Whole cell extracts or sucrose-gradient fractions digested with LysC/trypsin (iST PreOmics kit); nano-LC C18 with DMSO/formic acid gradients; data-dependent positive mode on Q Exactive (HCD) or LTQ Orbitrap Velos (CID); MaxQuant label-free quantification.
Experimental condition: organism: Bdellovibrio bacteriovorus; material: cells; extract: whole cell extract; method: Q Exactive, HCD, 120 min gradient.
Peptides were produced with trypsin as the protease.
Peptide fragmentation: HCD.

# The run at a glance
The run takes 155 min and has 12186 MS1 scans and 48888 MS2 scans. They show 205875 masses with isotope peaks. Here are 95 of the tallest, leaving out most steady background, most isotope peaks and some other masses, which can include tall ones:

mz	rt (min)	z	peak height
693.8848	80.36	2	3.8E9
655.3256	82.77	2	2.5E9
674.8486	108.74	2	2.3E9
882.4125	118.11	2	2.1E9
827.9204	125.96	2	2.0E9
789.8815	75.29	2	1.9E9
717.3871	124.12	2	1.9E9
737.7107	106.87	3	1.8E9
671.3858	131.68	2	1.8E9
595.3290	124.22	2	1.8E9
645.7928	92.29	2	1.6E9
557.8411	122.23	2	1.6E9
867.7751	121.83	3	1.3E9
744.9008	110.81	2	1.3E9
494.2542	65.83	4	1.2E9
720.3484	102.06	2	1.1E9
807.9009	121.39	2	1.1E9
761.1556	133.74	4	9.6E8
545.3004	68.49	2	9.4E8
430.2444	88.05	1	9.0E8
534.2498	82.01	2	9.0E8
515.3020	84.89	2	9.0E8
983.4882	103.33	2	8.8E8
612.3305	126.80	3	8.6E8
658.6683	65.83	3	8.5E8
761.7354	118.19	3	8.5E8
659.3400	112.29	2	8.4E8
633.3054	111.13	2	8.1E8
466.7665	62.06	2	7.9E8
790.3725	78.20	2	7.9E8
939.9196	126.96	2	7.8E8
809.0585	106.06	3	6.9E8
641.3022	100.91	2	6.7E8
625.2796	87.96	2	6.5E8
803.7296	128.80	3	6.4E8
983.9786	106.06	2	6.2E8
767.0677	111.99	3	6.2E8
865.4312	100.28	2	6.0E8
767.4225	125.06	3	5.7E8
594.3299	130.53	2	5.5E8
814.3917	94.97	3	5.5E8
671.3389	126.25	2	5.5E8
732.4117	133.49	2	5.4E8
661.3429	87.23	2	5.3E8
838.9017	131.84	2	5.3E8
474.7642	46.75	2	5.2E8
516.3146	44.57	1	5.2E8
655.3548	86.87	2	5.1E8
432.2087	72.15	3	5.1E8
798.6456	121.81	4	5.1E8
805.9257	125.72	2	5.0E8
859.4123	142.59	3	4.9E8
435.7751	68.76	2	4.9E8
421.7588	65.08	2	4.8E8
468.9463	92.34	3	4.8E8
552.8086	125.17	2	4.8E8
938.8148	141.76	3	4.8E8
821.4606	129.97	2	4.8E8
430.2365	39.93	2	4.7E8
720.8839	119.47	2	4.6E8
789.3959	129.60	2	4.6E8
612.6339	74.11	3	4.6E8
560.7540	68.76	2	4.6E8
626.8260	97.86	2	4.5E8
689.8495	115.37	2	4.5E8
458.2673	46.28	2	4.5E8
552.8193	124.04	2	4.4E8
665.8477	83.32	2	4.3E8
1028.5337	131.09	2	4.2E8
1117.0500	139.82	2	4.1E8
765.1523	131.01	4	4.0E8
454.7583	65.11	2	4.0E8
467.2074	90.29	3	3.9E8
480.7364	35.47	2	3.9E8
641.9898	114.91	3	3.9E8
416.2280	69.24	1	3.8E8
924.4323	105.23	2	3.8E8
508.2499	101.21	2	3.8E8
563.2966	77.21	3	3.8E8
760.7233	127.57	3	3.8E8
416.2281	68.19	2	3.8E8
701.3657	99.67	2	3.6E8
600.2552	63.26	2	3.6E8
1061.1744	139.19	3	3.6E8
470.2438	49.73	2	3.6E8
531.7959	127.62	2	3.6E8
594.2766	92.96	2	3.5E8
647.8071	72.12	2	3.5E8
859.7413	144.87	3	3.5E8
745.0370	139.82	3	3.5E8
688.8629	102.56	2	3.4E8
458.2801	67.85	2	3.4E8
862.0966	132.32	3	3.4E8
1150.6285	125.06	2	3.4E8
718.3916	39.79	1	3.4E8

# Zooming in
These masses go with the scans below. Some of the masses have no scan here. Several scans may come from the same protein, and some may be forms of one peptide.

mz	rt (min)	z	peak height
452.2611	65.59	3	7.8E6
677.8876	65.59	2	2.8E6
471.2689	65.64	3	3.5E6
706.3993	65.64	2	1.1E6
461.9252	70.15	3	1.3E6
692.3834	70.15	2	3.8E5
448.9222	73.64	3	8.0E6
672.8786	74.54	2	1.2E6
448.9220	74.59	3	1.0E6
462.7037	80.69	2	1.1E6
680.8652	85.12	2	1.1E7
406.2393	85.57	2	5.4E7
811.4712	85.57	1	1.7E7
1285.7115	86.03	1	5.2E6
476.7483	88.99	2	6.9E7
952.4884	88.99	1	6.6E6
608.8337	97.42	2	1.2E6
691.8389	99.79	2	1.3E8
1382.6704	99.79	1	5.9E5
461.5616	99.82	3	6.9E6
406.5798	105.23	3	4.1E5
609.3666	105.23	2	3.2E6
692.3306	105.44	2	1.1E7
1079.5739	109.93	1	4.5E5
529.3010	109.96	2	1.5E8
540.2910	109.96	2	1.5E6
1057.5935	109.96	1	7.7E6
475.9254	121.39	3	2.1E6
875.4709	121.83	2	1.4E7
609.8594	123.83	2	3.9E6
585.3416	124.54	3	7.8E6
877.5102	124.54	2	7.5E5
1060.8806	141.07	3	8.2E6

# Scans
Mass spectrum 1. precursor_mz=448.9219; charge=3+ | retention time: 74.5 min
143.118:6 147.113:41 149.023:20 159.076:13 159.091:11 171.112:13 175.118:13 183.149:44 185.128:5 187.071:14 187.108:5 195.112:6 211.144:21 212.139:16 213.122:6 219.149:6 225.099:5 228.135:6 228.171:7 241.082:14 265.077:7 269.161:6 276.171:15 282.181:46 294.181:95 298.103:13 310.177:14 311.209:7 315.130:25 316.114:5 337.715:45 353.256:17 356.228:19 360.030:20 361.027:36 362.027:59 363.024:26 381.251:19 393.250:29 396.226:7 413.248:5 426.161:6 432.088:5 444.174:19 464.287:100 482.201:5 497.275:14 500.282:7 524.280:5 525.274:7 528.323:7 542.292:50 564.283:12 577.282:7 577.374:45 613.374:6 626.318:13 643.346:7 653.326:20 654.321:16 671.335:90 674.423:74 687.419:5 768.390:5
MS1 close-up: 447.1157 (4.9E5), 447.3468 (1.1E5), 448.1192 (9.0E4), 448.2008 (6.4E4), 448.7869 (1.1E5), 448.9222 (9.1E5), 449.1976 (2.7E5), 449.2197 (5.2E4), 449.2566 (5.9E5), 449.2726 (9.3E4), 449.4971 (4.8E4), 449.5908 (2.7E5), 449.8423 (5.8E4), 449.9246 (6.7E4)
First choice: KVQGEEPLAVFK
Est. probability: 99%
From: Small ribosomal subunit protein uS7 (rpsG, Q6MJ12)
Interpreted peaks:
- 143.118: internal AV-CO
- 147.113: y1
- 159.076: internal GE-CO
- 171.112: internal AV
- 185.128: internal LA
- 187.071: internal GE
- 211.144: b2-NH3
- 228.135: internal VQ
- 228.171: b2
- 276.171: y2-H2O
- 282.181: internal PLA
- 294.181: y2
- 298.103: internal GEE-H2O
- 315.130: internal QGE
- 316.114: internal GEE
- 337.715: y6 2+
- 356.228: b3
- 381.251: internal PLAV
- 393.250: y3
- 396.226: b4-NH3
- 413.248: b4
- 444.174: internal QGEE
- 464.287: y4
- 524.280: b5-H2O
- 542.292: b5
- 577.374: y5
- 653.326: b6-H2O
- 671.335: b6
- 674.423: y6
- 768.390: b7

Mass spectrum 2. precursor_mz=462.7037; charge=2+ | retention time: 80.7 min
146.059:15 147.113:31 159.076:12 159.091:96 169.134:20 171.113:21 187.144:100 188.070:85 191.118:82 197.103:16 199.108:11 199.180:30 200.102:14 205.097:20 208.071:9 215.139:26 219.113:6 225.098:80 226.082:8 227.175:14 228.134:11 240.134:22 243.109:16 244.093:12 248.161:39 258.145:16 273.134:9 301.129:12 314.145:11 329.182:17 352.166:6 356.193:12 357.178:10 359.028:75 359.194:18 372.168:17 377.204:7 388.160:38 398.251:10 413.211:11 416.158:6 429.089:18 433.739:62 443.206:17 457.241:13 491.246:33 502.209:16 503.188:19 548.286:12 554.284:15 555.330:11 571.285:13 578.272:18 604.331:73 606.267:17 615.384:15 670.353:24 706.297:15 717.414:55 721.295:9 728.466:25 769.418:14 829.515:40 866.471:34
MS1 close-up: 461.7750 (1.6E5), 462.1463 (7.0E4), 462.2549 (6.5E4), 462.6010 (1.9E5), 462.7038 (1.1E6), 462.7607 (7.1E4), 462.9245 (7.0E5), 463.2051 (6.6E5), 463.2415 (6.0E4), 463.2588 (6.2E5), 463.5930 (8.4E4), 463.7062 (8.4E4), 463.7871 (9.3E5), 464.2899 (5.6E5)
First choice: AFSHYNW
Est. probability: 85%
From: Small ribosomal subunit protein uS7 (rpsG, Q6MJ12)
Interpreted peaks:
- 159.091: W immonium
- 191.118: a2
- 205.097: y1
- 219.113: b2
- 301.129: y2-H2O
- 443.206: b4
- 578.272: a5
- 606.267: b5
- 706.297: y5
Probably mixed in: ASVAQNVILNETK (3+), giving y1 147.113, b2 159.076, y2 248.161, b3 258.145, b4 329.182, y3 377.204, b5 457.241, y4 491.246, b6 571.285, y5 604.331, b7 670.353, y6 717.414

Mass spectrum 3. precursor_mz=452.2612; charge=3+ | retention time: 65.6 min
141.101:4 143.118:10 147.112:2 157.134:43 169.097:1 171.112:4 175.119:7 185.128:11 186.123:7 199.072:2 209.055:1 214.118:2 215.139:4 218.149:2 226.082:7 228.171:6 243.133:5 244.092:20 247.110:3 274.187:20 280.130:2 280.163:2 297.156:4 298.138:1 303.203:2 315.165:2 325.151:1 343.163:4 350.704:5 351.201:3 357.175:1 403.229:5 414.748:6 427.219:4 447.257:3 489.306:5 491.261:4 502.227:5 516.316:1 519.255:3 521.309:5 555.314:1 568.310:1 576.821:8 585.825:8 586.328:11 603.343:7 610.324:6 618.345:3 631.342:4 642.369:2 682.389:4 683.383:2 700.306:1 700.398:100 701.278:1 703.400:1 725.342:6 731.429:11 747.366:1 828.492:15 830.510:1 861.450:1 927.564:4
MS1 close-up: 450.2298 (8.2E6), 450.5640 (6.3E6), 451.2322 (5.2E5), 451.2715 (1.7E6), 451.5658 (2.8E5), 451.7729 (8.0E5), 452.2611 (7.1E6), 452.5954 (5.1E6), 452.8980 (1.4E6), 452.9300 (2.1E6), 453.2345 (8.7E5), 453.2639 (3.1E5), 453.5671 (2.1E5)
First choice: ALENVKPSIEVR
Est. probability: 99%
From: Small ribosomal subunit protein uS7 (rpsG, Q6MJ12)
Interpreted peaks:
- 157.134: a2
- 175.119: y1
- 185.128: b2
- 186.123: internal NV-CO
- 214.118: internal NV
- 215.139: internal LE-CO
- 226.082: internal EN-H2O
- 228.171: internal VK
- 243.133: internal LE
- 244.092: internal EN
- 274.187: y2
- 325.151: internal ENV-H2O
- 343.163: internal ENV
- 350.704: y6 2+
- 357.175: internal LEN
- 403.229: y3
- 414.748: y7 2+
- 427.219: internal PSIE
- 516.316: y4
- 521.309: y9 2+
- 576.821: y10-H2O 2+
- 585.825: y10 2+
- 586.328: y5-NH3
- 603.343: y5
- 642.369: y11 2+
- 682.389: y6-H2O
- 700.398: y6
- 828.492: y7
- 927.564: y8
Probably mixed in: AVLESVGVK (2+), giving y1 147.112, b2 171.112, y3 303.203, y5 489.306, y6 618.345, y7 731.429

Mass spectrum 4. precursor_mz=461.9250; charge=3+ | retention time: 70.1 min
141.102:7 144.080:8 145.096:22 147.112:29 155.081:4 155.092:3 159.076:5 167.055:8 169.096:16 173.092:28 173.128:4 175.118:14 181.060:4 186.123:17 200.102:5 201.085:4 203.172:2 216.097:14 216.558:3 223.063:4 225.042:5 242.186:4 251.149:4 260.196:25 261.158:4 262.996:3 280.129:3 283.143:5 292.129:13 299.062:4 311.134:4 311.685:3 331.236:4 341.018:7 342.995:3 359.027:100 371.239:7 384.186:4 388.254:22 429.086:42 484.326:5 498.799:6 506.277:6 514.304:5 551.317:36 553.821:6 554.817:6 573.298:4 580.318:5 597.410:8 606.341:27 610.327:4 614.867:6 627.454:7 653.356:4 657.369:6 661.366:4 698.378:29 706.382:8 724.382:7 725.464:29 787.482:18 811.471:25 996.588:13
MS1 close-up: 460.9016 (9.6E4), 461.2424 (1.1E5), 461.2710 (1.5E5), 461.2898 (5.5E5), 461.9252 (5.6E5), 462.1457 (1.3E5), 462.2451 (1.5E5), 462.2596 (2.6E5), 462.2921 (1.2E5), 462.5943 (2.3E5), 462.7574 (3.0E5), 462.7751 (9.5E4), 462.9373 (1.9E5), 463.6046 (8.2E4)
First choice: ATSQK[+57.0215]LFYGALK
Est. probability: 90%
From: Small ribosomal subunit protein uS7 (rpsG, Q6MJ12)
Interpreted peaks:
- 145.096: a2
- 147.112: y1
- 155.081: b2-H2O
- 173.092: b2
- 242.186: y2-H2O
- 260.196: y2
- 292.129: internal YGA
- 331.236: y3
- 388.254: y4
- 498.799: y8 2+
- 551.317: y5
- 573.298: b5
- 606.341: y10 2+
- 610.327: b11-H2O 2+
- 698.378: y6
- 811.471: y7
- 996.588: y8

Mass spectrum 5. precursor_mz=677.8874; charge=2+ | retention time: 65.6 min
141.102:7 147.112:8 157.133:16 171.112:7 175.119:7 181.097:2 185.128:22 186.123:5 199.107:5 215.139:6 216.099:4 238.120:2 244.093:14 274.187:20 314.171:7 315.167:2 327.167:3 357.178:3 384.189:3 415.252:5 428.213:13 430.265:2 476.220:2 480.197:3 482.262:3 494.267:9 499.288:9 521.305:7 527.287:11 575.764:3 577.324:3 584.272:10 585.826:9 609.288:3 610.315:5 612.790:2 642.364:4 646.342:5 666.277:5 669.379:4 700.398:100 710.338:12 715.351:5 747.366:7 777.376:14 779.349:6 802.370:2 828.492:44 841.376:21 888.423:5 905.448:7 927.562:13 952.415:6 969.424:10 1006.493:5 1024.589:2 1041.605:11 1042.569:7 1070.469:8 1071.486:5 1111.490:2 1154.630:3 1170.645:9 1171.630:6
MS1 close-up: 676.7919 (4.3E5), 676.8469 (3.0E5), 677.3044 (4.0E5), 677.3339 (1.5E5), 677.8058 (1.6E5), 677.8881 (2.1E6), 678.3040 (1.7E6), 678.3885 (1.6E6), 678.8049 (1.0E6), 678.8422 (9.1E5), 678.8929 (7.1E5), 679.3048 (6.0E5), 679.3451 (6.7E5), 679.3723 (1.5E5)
The same neutral mass as scan 3, in a different charge state and at about the same time. The peaks in common include that scan's y1, y2, y6, y7, y8, y9 2+, y10 2+ and y11 2+.
First choice: ALENVKPSIEVR
Est. probability: 99%
From: Small ribosomal subunit protein uS7 (rpsG, Q6MJ12)
Interpreted peaks:
- 157.133: a2
- 175.119: y1
- 185.128: b2
- 216.099: internal EN-CO
- 244.093: internal EN
- 274.187: y2
- 314.171: b3
- 357.178: internal LEN
- 428.213: b4
- 499.288: y4-NH3
- 521.305: y9 2+
- 527.287: b5
- 585.826: y10 2+
- 642.364: y11 2+
- 669.379: precursor-NH3 2+
- 700.398: y6
- 828.492: y7
- 927.562: y8
- 1041.605: y9
- 1170.645: y10

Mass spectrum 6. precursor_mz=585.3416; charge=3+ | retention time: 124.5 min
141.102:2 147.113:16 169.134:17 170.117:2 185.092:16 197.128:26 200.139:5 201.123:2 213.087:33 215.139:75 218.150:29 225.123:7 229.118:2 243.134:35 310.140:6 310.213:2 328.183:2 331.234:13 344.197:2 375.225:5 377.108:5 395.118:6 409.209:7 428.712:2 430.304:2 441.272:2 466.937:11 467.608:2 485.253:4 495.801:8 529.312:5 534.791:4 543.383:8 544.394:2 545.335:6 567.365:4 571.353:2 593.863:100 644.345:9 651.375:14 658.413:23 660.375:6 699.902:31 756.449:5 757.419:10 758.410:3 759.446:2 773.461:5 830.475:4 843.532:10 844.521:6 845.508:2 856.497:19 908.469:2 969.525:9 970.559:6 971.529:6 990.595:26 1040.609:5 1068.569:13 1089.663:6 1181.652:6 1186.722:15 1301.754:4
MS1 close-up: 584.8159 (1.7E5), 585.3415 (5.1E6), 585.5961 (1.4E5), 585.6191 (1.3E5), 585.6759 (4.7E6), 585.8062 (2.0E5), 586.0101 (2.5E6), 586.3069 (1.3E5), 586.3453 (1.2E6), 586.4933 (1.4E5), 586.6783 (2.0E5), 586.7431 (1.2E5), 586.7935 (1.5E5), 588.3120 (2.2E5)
First choice: EIIPDPVFK[+57.0215]DLVIAK
Est. probability: 90%
From: Small ribosomal subunit protein uS7 (rpsG, Q6MJ12)
Interpreted peaks:
- 147.113: y1
- 169.134: internal PV-CO
- 185.092: internal PD-CO
- 197.128: internal PV
- 200.139: y2-H2O
- 201.123: y2-NH3
- 213.087: internal PD
- 215.139: a2
- 218.150: y2
- 225.123: b2-H2O
- 229.118: internal DL
- 243.134: b2
- 310.140: internal PDP
- 331.234: y3
- 344.197: internal PVF
- 409.209: internal PDPV
- 430.304: y4
- 441.272: internal DLVI
- 466.937: y12 3+
- 495.801: y8 2+
- 529.312: internal PVFK[+57.0215]
- 543.383: y5
- 545.335: y9 2+
- 593.863: y10 2+
- 651.375: y11 2+
- 658.413: y6
- 699.902: y12 2+
- 756.449: y13 2+
- 757.419: internal PVFK[+57.0215]DL
- 843.532: y7
- 990.595: y8
- 1089.663: y9
- 1186.722: y10
- 1301.754: y11

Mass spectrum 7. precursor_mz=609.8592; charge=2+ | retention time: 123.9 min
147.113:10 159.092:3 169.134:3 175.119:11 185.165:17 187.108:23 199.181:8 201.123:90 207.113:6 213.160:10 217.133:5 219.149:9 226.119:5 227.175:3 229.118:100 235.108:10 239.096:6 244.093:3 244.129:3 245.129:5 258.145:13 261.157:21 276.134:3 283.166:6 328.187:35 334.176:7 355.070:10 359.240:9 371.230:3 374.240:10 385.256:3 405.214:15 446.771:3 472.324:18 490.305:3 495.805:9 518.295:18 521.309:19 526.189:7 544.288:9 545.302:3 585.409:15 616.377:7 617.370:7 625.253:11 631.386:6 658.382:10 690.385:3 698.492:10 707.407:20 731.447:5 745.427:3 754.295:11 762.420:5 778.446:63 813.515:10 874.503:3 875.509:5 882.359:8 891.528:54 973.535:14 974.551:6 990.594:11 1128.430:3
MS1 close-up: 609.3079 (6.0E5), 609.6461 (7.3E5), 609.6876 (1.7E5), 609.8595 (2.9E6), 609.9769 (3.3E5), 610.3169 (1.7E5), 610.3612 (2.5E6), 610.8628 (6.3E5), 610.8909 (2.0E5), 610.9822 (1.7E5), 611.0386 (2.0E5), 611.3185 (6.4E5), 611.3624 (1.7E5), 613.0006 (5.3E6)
First choice: DLVIAK[+58.0055]FINK
Est. probability: 75%
From: Small ribosomal subunit protein uS7 (rpsG, Q6MJ12), if the peptide is right
Interpreted peaks:
- 147.113: y1
- 185.165: internal LV-CO
- 201.123: a2
- 213.160: internal LV
- 229.118: b2
- 244.129: y2-NH3
- 258.145: internal AK[+58.0055]
- 261.157: y2
- 328.187: b3
- 334.176: internal K[+58.0055]F
- 371.230: internal IAK[+58.0055]
- 374.240: y3
- 405.214: internal AK[+58.0055]F
- 495.805: y8 2+
- 518.295: internal IAK[+58.0055]F
- 521.309: y4
- 690.385: y5-NH3
- 707.407: y5
- 778.446: y6
- 874.503: y7-NH3
- 891.528: y7
- 990.594: y8

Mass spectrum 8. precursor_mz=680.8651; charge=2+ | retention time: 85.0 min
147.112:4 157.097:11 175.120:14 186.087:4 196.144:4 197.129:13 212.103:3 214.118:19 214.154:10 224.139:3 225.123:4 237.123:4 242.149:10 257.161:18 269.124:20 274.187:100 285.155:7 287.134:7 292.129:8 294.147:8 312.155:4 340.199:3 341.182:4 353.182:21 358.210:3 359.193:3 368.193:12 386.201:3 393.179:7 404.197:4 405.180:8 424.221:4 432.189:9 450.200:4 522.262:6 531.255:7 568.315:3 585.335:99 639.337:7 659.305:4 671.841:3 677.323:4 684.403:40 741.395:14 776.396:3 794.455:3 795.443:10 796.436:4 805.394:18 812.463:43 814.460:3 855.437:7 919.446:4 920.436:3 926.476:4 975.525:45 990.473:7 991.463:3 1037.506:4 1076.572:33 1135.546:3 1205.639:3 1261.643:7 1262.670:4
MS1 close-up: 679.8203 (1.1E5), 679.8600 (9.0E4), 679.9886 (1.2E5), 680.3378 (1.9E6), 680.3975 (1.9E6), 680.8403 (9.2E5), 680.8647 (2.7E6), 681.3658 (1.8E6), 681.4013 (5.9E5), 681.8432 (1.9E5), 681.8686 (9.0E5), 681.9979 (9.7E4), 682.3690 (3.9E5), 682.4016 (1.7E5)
First choice: VGGATYQVPVDVR
Est. probability: 99%
From: Small ribosomal subunit protein uS7 (rpsG, Q6MJ12)
Interpreted peaks:
- 157.097: b2
- 175.120: y1
- 186.087: internal GGA
- 197.129: internal VP
- 214.118: b3
- 257.161: y2-NH3
- 274.187: y2
- 285.155: b4
- 287.134: internal GGAT
- 292.129: internal YQ
- 312.155: internal PVD
- 358.210: a5
- 368.193: b5-H2O
- 386.201: b5
- 393.179: internal TYQ
- 531.255: b6-H2O
- 568.315: y5-NH3
- 585.335: y5
- 677.323: b7
- 684.403: y6
- 776.396: b8
- 794.455: y7-H2O
- 795.443: y7-NH3
- 812.463: y7
- 855.437: b9-H2O
- 975.525: y8
- 1076.572: y9
- 1261.643: y12

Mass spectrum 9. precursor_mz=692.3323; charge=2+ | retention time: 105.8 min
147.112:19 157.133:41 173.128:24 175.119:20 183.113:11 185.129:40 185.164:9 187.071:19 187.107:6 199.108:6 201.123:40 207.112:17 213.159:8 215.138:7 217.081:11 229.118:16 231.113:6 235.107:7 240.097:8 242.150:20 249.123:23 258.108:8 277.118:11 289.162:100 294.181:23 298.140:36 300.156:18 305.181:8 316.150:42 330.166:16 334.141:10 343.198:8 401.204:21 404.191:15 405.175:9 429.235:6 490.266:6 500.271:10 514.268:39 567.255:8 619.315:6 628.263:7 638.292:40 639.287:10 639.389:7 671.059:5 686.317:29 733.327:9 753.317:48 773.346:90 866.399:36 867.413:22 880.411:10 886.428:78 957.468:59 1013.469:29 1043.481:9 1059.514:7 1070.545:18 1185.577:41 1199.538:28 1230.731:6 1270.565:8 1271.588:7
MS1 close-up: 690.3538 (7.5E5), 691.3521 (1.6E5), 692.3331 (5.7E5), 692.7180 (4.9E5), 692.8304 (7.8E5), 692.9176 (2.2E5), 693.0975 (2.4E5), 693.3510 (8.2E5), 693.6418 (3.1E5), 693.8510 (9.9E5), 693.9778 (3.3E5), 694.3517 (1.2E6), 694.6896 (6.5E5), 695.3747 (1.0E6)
First choice: LAGEFLDAYN[+0.9840]NR
Est. probability: 95%
From: Small ribosomal subunit protein uS7 (rpsG, Q6MJ12)
Interpreted peaks:
- 157.133: a2
- 175.119: y1
- 185.129: b2
- 240.097: internal AGE-H2O
- 242.150: b3
- 258.108: internal AGE
- 289.162: y2
- 300.156: internal LDA
- 334.141: internal GEF
- 404.191: y3
- 405.175: internal AGEF
- 567.255: y4
- 638.292: y5
- 753.317: y6
- 866.399: y7
- 1013.469: y8
- 1199.538: y10
- 1270.565: y11

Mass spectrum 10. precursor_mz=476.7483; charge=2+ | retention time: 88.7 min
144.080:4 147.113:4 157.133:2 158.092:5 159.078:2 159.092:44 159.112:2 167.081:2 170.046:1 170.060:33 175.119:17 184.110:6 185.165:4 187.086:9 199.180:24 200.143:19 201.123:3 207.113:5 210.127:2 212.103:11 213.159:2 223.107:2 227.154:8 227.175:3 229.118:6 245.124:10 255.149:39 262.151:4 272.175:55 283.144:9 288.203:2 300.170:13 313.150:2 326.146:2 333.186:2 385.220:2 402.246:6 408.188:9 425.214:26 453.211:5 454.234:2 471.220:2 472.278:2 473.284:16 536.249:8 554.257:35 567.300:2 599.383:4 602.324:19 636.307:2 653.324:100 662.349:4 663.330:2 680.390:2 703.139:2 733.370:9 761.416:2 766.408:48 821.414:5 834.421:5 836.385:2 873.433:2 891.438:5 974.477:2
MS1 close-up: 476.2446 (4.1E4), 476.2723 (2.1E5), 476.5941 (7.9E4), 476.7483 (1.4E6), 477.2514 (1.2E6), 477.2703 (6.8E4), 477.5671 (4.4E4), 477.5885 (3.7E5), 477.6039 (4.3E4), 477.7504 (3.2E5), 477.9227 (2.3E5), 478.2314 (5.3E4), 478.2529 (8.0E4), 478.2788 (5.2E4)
First choice: WLVEYSR
Est. probability: 99%
From: Small ribosomal subunit protein uS7 (rpsG, Q6MJ12)
Interpreted peaks:
- 158.092: y1-NH3
- 159.092: W immonium
- 175.119: y1
- 185.165: internal LV-CO
- 201.123: internal VE-CO
- 213.159: internal LV
- 229.118: internal VE
- 245.124: y2-NH3
- 262.151: y2
- 272.175: a2
- 300.170: b2
- 408.188: y3-NH3
- 425.214: y3
- 536.249: y4-H2O
- 554.257: y4
- 653.324: y5
- 766.408: y6
Probably mixed in: LIPNTGTMEANLR (3+), giving b2 227.175, y2 288.203, y3 402.246, y4 473.284, y5 602.324, y6 733.370, y8 891.438

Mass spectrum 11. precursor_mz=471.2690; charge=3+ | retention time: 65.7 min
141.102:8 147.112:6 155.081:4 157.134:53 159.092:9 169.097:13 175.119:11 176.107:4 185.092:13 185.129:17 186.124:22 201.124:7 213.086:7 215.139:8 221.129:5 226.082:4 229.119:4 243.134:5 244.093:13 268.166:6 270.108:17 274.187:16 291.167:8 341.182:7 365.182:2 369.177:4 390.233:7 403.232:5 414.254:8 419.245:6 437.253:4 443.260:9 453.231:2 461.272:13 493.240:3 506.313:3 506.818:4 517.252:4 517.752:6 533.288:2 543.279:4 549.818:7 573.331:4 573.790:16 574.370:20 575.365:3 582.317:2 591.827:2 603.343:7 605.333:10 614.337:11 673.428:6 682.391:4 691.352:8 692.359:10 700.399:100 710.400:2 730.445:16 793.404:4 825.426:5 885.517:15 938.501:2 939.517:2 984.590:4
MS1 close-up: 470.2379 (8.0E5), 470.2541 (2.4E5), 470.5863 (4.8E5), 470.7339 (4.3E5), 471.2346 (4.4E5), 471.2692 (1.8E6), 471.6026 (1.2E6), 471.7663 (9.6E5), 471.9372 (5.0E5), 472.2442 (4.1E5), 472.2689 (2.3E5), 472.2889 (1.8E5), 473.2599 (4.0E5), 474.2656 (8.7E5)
Relative to scan 3, this peptide measures about 57.02 Da heavier. Recurring here: scan 3's b2, y1, y2, y3, y5 and y6. Moved by the same mass, divided by the ion's charge: scan 3's y7 to 885.517, y7 2+ to 443.260, y8 to 984.590, y9 2+ to 549.818, y10 2+ to 614.337.
First choice: ALENVK[+57.0215]PSIEVR
Est. probability: 90%
From: Small ribosomal subunit protein uS7 (rpsG, Q6MJ12)
Interpreted peaks:
- 157.134: a2
- 175.119: y1
- 185.092: internal PS
- 185.129: b2
- 201.124: internal SI
- 215.139: internal LE-CO
- 226.082: internal EN-H2O
- 229.119: internal EV
- 243.134: internal LE
- 244.093: internal EN
- 274.187: y2
- 403.232: y3
- 443.260: y7 2+
- 549.818: y9 2+
- 603.343: y5
- 605.333: y10-H2O 2+
- 614.337: y10 2+
- 682.391: y6-H2O
- 700.399: y6
- 885.517: y7
- 984.590: y8

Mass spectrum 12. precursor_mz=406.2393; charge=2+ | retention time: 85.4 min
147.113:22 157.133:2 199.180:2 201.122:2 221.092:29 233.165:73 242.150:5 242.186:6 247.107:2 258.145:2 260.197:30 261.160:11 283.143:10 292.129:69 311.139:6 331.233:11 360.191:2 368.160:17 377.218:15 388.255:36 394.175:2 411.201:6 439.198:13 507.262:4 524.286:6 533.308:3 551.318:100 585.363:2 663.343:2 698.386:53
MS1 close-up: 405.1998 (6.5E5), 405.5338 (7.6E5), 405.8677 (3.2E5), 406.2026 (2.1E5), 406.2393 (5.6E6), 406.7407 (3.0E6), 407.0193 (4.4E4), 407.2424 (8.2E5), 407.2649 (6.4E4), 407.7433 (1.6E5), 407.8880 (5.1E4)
Against scan 4, this peptide measures about 572.29 Da lighter. Shared peaks include that scan's y1, y2, y3, y4, y5 and y6.
First choice: LFYGALK
Est. probability: 99%
From: Small ribosomal subunit protein uS7 (rpsG, Q6MJ12)
Interpreted peaks:
- 147.113: y1
- 221.092: internal YG
- 233.165: a2
- 242.150: internal GAL
- 242.186: y2-H2O
- 260.197: y2
- 261.160: b2
- 283.143: internal FY-CO
- 292.129: internal YGA
- 311.139: internal FY
- 331.233: y3
- 368.160: internal FYG
- 388.255: y4
- 439.198: internal FYGA
- 551.318: y5
- 698.386: y6

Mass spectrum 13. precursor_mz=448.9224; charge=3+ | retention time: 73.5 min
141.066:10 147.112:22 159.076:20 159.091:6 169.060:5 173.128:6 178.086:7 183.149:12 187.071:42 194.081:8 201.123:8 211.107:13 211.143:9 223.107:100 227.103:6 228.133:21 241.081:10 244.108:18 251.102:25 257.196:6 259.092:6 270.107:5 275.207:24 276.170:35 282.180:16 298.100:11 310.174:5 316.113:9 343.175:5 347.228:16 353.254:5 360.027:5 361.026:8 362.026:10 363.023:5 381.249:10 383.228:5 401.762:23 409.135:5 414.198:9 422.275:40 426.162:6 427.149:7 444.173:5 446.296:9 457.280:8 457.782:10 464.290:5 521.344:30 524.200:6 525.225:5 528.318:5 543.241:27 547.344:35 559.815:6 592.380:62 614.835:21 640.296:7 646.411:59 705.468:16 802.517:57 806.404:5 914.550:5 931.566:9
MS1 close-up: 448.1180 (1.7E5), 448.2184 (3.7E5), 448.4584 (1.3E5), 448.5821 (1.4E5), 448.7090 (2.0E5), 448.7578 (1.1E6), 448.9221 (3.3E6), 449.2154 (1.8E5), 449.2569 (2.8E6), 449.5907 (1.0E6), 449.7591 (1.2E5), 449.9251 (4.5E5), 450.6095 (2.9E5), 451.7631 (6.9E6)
First choice: VQGEEPLAVFKK
Est. probability: 99%
From: Small ribosomal subunit protein uS7 (rpsG, Q6MJ12)
Interpreted peaks:
- 147.112: y1
- 211.107: b2-NH3
- 228.133: b2
- 257.196: y2-H2O
- 275.207: y2
- 282.180: internal PLA
- 298.100: internal GEE-H2O
- 316.113: internal GEE
- 381.249: internal PLAV
- 401.762: y7 2+
- 414.198: b4
- 422.275: y3
- 444.173: internal QGEE
- 457.280: y8-H2O 2+
- 457.782: y8-H2O 2+ 13C
- 521.344: y4
- 525.225: b5-H2O
- 528.318: internal PLAVF
- 543.241: b5
- 592.380: y5
- 614.835: y11-NH3 2+
- 640.296: b6
- 705.468: y6
- 802.517: y7
- 806.404: b8-H2O
- 931.566: y8
Probably mixed in: SYVTVSLK (2+), giving b2 251.102, y3 347.228, y4 446.296, y5 547.344, y6 646.411

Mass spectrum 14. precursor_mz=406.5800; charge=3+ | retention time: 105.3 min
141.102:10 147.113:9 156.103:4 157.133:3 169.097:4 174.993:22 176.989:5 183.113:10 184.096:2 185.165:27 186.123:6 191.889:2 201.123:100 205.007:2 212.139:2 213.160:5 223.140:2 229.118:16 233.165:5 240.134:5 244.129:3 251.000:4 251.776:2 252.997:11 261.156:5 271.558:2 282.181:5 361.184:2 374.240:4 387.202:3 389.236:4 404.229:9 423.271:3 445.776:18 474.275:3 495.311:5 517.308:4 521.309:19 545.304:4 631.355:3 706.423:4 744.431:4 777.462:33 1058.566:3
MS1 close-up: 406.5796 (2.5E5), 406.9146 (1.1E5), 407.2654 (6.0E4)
First choice: DLVIAK[+57.0215]FINK
Est. probability: 90%
From: Small ribosomal subunit protein uS7 (rpsG, Q6MJ12)
Interpreted peaks:
- 147.113: y1
- 185.165: internal LV-CO
- 201.123: a2
- 213.160: internal LV
- 229.118: b2
- 244.129: y2-NH3
- 261.156: y2
- 374.240: y3
- 389.236: y6 2+
- 404.229: internal AK[+57.0215]F
- 445.776: y7 2+
- 495.311: y8 2+
- 521.309: y4
- 706.423: y5
- 777.462: y6

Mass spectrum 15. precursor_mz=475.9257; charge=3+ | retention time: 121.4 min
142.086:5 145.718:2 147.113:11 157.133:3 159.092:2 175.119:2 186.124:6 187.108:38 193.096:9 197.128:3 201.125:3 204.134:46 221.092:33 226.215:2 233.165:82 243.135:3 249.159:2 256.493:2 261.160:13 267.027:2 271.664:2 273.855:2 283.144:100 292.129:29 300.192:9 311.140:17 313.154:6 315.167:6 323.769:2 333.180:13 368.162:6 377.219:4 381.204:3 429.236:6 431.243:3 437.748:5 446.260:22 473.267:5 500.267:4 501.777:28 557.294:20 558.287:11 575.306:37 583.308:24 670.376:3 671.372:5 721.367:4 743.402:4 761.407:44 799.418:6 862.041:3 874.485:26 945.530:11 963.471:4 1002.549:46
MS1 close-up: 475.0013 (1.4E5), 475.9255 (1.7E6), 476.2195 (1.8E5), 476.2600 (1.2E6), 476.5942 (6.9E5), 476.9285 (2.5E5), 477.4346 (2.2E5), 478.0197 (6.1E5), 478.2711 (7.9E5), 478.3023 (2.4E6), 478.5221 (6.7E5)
Against scan 12, this peptide measures about 614.29 Da heavier. Shared peaks include that scan's b2 and y1. Shifted by that mass: scan 12's y2 to 874.485 (y7 here), y3 to 945.530 (y8 here), y4 to 1002.549 (y9 here).
First choice: LFYGALK[+58.0055]ELEGK
Est. probability: 75%
From: Small ribosomal subunit protein uS7 (rpsG, Q6MJ12), if the peptide is right
Interpreted peaks:
- 147.113: y1
- 186.124: y2-H2O
- 187.108: y2-NH3
- 193.096: internal YG-CO
- 204.134: y2
- 221.092: internal YG
- 233.165: a2
- 243.135: internal EL
- 261.160: b2
- 283.144: internal FY-CO
- 292.129: internal YGA
- 300.192: internal LK[+58.0055]
- 311.140: internal FY
- 315.167: y3-H2O
- 333.180: y3
- 368.162: internal FYG
- 381.204: y6 2+
- 429.236: y4-NH3
- 437.748: y7 2+
- 446.260: y4
- 473.267: y8 2+
- 501.777: y9 2+
- 557.294: y5-H2O
- 575.306: y5
- 583.308: y10 2+
- 743.402: y6-H2O
- 761.407: y6
- 874.485: y7
- 945.530: y8
- 963.471: b8-NH3
- 1002.549: y9

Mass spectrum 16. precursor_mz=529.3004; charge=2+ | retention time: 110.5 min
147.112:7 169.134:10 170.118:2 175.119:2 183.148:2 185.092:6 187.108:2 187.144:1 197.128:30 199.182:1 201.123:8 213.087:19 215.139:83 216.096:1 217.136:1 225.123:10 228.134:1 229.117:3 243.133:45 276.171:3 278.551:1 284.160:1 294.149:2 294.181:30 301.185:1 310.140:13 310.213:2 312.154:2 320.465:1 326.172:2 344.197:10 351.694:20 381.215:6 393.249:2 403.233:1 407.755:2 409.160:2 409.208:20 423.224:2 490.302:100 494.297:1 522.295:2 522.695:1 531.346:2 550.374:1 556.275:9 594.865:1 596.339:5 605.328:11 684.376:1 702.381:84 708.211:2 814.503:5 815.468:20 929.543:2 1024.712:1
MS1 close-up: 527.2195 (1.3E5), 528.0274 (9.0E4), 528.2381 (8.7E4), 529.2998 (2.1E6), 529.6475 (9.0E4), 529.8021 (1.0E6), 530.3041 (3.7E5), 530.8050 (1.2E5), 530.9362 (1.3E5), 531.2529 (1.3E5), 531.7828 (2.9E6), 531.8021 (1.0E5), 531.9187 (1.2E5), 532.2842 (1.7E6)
Against scan 6, this peptide measures about 696.42 Da lighter. The peaks in common include that scan's b2 and y1. Shifted by that mass, divided by the ion's charge: that scan's y8 to 294.181 (y2 here), y9 to 393.249 (y3 here), y10 to 490.302 (y4 here), y11 to 605.328 (y5 here), y12 2+ to 351.694 (y6 2+ here).
First choice: EIIPDPVFK
Est. probability: 99%
From: Small ribosomal subunit protein uS7 (rpsG, Q6MJ12)
Interpreted peaks:
- 147.112: y1
- 169.134: internal PV-CO
- 185.092: internal PD-CO
- 197.128: internal PV
- 213.087: internal PD
- 215.139: a2
- 225.123: b2-H2O
- 243.133: b2
- 276.171: y2-H2O
- 294.181: y2
- 310.140: internal PDP
- 312.154: internal DPV
- 326.172: internal IPD
- 344.197: internal PVF
- 351.694: y6 2+
- 393.249: y3
- 409.208: internal PDPV
- 423.224: internal IPDP
- 490.302: y4
- 556.275: internal PDPVF
- 605.328: y5
- 684.376: y6-H2O
- 702.381: y6
- 815.468: y7

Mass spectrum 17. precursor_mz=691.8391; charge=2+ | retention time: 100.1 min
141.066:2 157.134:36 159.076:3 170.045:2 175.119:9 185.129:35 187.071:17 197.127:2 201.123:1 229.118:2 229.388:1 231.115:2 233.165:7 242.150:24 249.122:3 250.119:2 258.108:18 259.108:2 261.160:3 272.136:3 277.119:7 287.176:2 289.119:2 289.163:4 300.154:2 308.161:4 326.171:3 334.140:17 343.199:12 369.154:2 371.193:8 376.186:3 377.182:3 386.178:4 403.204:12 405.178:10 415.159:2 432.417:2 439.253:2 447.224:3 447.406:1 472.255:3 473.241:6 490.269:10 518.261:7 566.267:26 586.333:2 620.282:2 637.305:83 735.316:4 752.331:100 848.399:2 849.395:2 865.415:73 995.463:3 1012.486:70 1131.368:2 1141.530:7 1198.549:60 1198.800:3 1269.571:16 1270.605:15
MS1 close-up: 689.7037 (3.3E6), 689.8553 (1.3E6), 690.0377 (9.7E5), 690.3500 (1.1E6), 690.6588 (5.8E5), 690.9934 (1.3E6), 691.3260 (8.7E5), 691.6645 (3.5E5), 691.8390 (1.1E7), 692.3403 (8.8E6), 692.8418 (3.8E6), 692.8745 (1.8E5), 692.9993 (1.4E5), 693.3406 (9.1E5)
Relative to scan 9, the neutral mass is about 0.99 Da lighter. Shared peaks include scan 9's b2, b3, y1 and y2. Moved by the same mass: scan 9's y3 to 403.204, y4 to 566.267, y5 to 637.305, y6 to 752.331, y7 to 865.415.
First choice: LAGEFLDAYNNR
Est. probability: 99%
From: Small ribosomal subunit protein uS7 (rpsG, Q6MJ12)
Interpreted peaks:
- 157.134: a2
- 159.076: internal GE-CO
- 175.119: y1
- 185.129: b2
- 187.071: internal GE
- 201.123: internal LD-CO
- 229.118: internal LD
- 233.165: internal FL-CO
- 242.150: b3
- 249.122: internal EF-CO
- 258.108: internal AGE
- 259.108: internal EF-H2O
- 261.160: internal FL
- 272.136: y2-NH3
- 277.119: internal EF
- 289.163: y2
- 300.154: internal LDA
- 334.140: internal GEF
- 343.199: a4
- 371.193: b4
- 376.186: internal FLD
- 386.178: y3-NH3
- 403.204: y3
- 405.178: internal AGEF
- 447.224: internal GEFL
- 490.269: a5
- 518.261: b5
- 566.267: y4
- 620.282: y5-NH3
- 637.305: y5
- 752.331: y6
- 865.415: y7
- 995.463: y8-NH3
- 1012.486: y8
- 1141.530: y9
- 1198.549: y10
- 1269.571: y11

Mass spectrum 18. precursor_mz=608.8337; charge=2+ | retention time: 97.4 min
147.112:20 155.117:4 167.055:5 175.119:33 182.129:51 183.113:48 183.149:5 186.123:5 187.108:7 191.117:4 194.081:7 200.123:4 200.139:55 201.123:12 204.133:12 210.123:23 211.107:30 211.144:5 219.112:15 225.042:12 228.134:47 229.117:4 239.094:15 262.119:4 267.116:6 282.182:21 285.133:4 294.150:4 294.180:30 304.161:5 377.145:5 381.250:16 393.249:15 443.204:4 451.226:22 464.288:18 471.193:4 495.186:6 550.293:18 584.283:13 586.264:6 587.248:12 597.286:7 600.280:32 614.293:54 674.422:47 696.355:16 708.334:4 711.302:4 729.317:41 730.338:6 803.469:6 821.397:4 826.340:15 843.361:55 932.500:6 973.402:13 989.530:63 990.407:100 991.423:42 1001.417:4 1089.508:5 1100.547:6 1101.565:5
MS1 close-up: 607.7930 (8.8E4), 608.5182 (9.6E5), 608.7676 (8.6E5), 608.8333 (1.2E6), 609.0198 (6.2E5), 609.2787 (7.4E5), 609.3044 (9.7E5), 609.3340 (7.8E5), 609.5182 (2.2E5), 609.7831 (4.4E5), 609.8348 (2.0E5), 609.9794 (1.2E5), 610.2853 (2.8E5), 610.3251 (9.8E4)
Against scan 1, the neutral mass is about 128.09 Da lighter. Recurring here: scan 1's y1, y2, y3, y4 and y6. Moved by the same mass: scan 1's b3 to 228.134 (b2 here).
First choice: VQGEEPLAVFK
Est. probability: 99%
From: Small ribosomal subunit protein uS7 (rpsG, Q6MJ12)
Interpreted peaks:
- 147.112: y1
- 200.139: a2
- 210.123: b2-H2O
- 211.107: b2-NH3
- 228.134: b2
- 282.182: internal PLA
- 294.180: y2
- 381.250: internal PLAV
- 393.249: y3
- 464.288: y4
- 550.293: y10-H2O 2+
- 674.422: y6
- 803.469: y7
- 932.500: y8
- 989.530: y9
- 1100.547: y10-NH3
Probably mixed in: QVFNDYFER (2+), giving y1 175.119, y2 304.161, y3 451.226, y4 614.293, y5 729.317, y6 843.361

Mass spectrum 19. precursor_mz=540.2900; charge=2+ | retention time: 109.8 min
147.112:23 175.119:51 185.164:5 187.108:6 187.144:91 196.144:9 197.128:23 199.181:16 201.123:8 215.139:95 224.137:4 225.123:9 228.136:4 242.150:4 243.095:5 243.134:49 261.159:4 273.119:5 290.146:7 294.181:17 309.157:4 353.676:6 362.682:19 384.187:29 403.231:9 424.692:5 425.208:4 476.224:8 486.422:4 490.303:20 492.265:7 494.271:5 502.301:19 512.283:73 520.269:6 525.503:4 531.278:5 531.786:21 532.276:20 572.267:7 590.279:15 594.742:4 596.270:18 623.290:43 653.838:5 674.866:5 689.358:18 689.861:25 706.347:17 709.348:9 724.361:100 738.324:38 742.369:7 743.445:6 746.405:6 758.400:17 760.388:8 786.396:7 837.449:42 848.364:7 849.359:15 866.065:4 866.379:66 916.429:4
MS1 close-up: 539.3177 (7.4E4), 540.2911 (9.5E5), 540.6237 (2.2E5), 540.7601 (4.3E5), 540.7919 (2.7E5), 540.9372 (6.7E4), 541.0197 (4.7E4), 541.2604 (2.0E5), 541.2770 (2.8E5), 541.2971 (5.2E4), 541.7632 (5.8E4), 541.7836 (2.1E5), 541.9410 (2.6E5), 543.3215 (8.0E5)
Against scan 16, the neutral mass is about 21.98 Da heavier. The peaks in common include that scan's b2, y1, y2 and y4. Shifted by that mass, divided by the ion's charge: that scan's y6 to 724.361, y6 2+ to 362.682, y7 to 837.449.
First choice: EIIPDPVFK with a sodium ion in place of a proton (+21.982 Da); the site is not settled
Est. probability: 90%
From: Small ribosomal subunit protein uS7 (rpsG, Q6MJ12)
Interpreted peaks:
- 147.112: y1
- 215.139: a2
- 225.123: b2-H2O
- 243.134: b2
- 294.181: y2
- 353.676: y6-H2O 2+
- 362.682: y6 2+
- 490.303: y4
- 531.278: precursor-H2O 2+
- 572.267: b5-H2O
- 590.279: b5
- 706.347: y6-H2O
- 724.361: y6
- 758.400: a7
- 786.396: b7
- 837.449: y7

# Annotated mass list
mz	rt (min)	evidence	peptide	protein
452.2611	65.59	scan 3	ALENVKPSIEVR	rpsG
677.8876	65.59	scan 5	ALENVKPSIEVR	rpsG
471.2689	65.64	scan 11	ALENVK[+57.0215]PSIEVR	rpsG
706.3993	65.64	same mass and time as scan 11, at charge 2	ALENVK[+57.0215]PSIEVR	rpsG
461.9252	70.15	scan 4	ATSQK[+57.0215]LFYGALK	rpsG
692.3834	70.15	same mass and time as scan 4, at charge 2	ATSQK[+57.0215]LFYGALK	rpsG
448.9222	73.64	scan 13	VQGEEPLAVFKK	rpsG
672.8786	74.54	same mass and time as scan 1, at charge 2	KVQGEEPLAVFK	rpsG
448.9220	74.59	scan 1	KVQGEEPLAVFK	rpsG
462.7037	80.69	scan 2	AFSHYNW	rpsG
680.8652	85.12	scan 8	VGGATYQVPVDVR	rpsG
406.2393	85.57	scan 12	LFYGALK	rpsG
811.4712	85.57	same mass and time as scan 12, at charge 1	LFYGALK	rpsG
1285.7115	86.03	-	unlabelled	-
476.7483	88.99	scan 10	WLVEYSR	rpsG
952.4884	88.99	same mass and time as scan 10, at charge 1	WLVEYSR	rpsG
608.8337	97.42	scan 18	VQGEEPLAVFK	rpsG
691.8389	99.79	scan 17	LAGEFLDAYNNR	rpsG
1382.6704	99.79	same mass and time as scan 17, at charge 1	LAGEFLDAYNNR	rpsG
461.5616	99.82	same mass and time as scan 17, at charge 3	LAGEFLDAYNNR	rpsG
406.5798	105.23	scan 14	DLVIAK[+57.0215]FINK	rpsG
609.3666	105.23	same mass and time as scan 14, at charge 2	DLVIAK[+57.0215]FINK	rpsG
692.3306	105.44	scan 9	LAGEFLDAYN[+0.9840]NR	rpsG
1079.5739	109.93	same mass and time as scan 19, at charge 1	EIIPDPVFK and a sodium ion in place of a proton (+21.982 Da), position not fixed by the fragments	rpsG
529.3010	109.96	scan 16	EIIPDPVFK	rpsG
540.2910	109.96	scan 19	EIIPDPVFK with a sodium ion in place of a proton (+21.982 Da) (unlocalised)	rpsG
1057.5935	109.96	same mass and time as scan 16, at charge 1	EIIPDPVFK	rpsG
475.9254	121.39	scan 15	LFYGALK[+58.0055]ELEGK (uncertain)	rpsG, if the peptide is right
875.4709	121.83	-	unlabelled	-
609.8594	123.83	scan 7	DLVIAK[+58.0055]FINK (uncertain)	rpsG, if the peptide is right
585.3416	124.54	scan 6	EIIPDPVFK[+57.0215]DLVIAK	rpsG
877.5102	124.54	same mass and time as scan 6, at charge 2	EIIPDPVFK[+57.0215]DLVIAK	rpsG
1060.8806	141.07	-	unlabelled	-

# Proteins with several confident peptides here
- Scans 1, 2, 3, 4, 5, 6, 8, 9, 10, 11, 12, 13, 14, 16, 17, 18 and 19: 13 peptides of Small ribosomal subunit protein uS7 (rpsG, Q6MJ12). These scans cover residues 11-29, 37-48, 53-77, 81-93, 104-110, 121-132 and 151-157 of its 157 residues. Scans 7 and 15 may belong here too.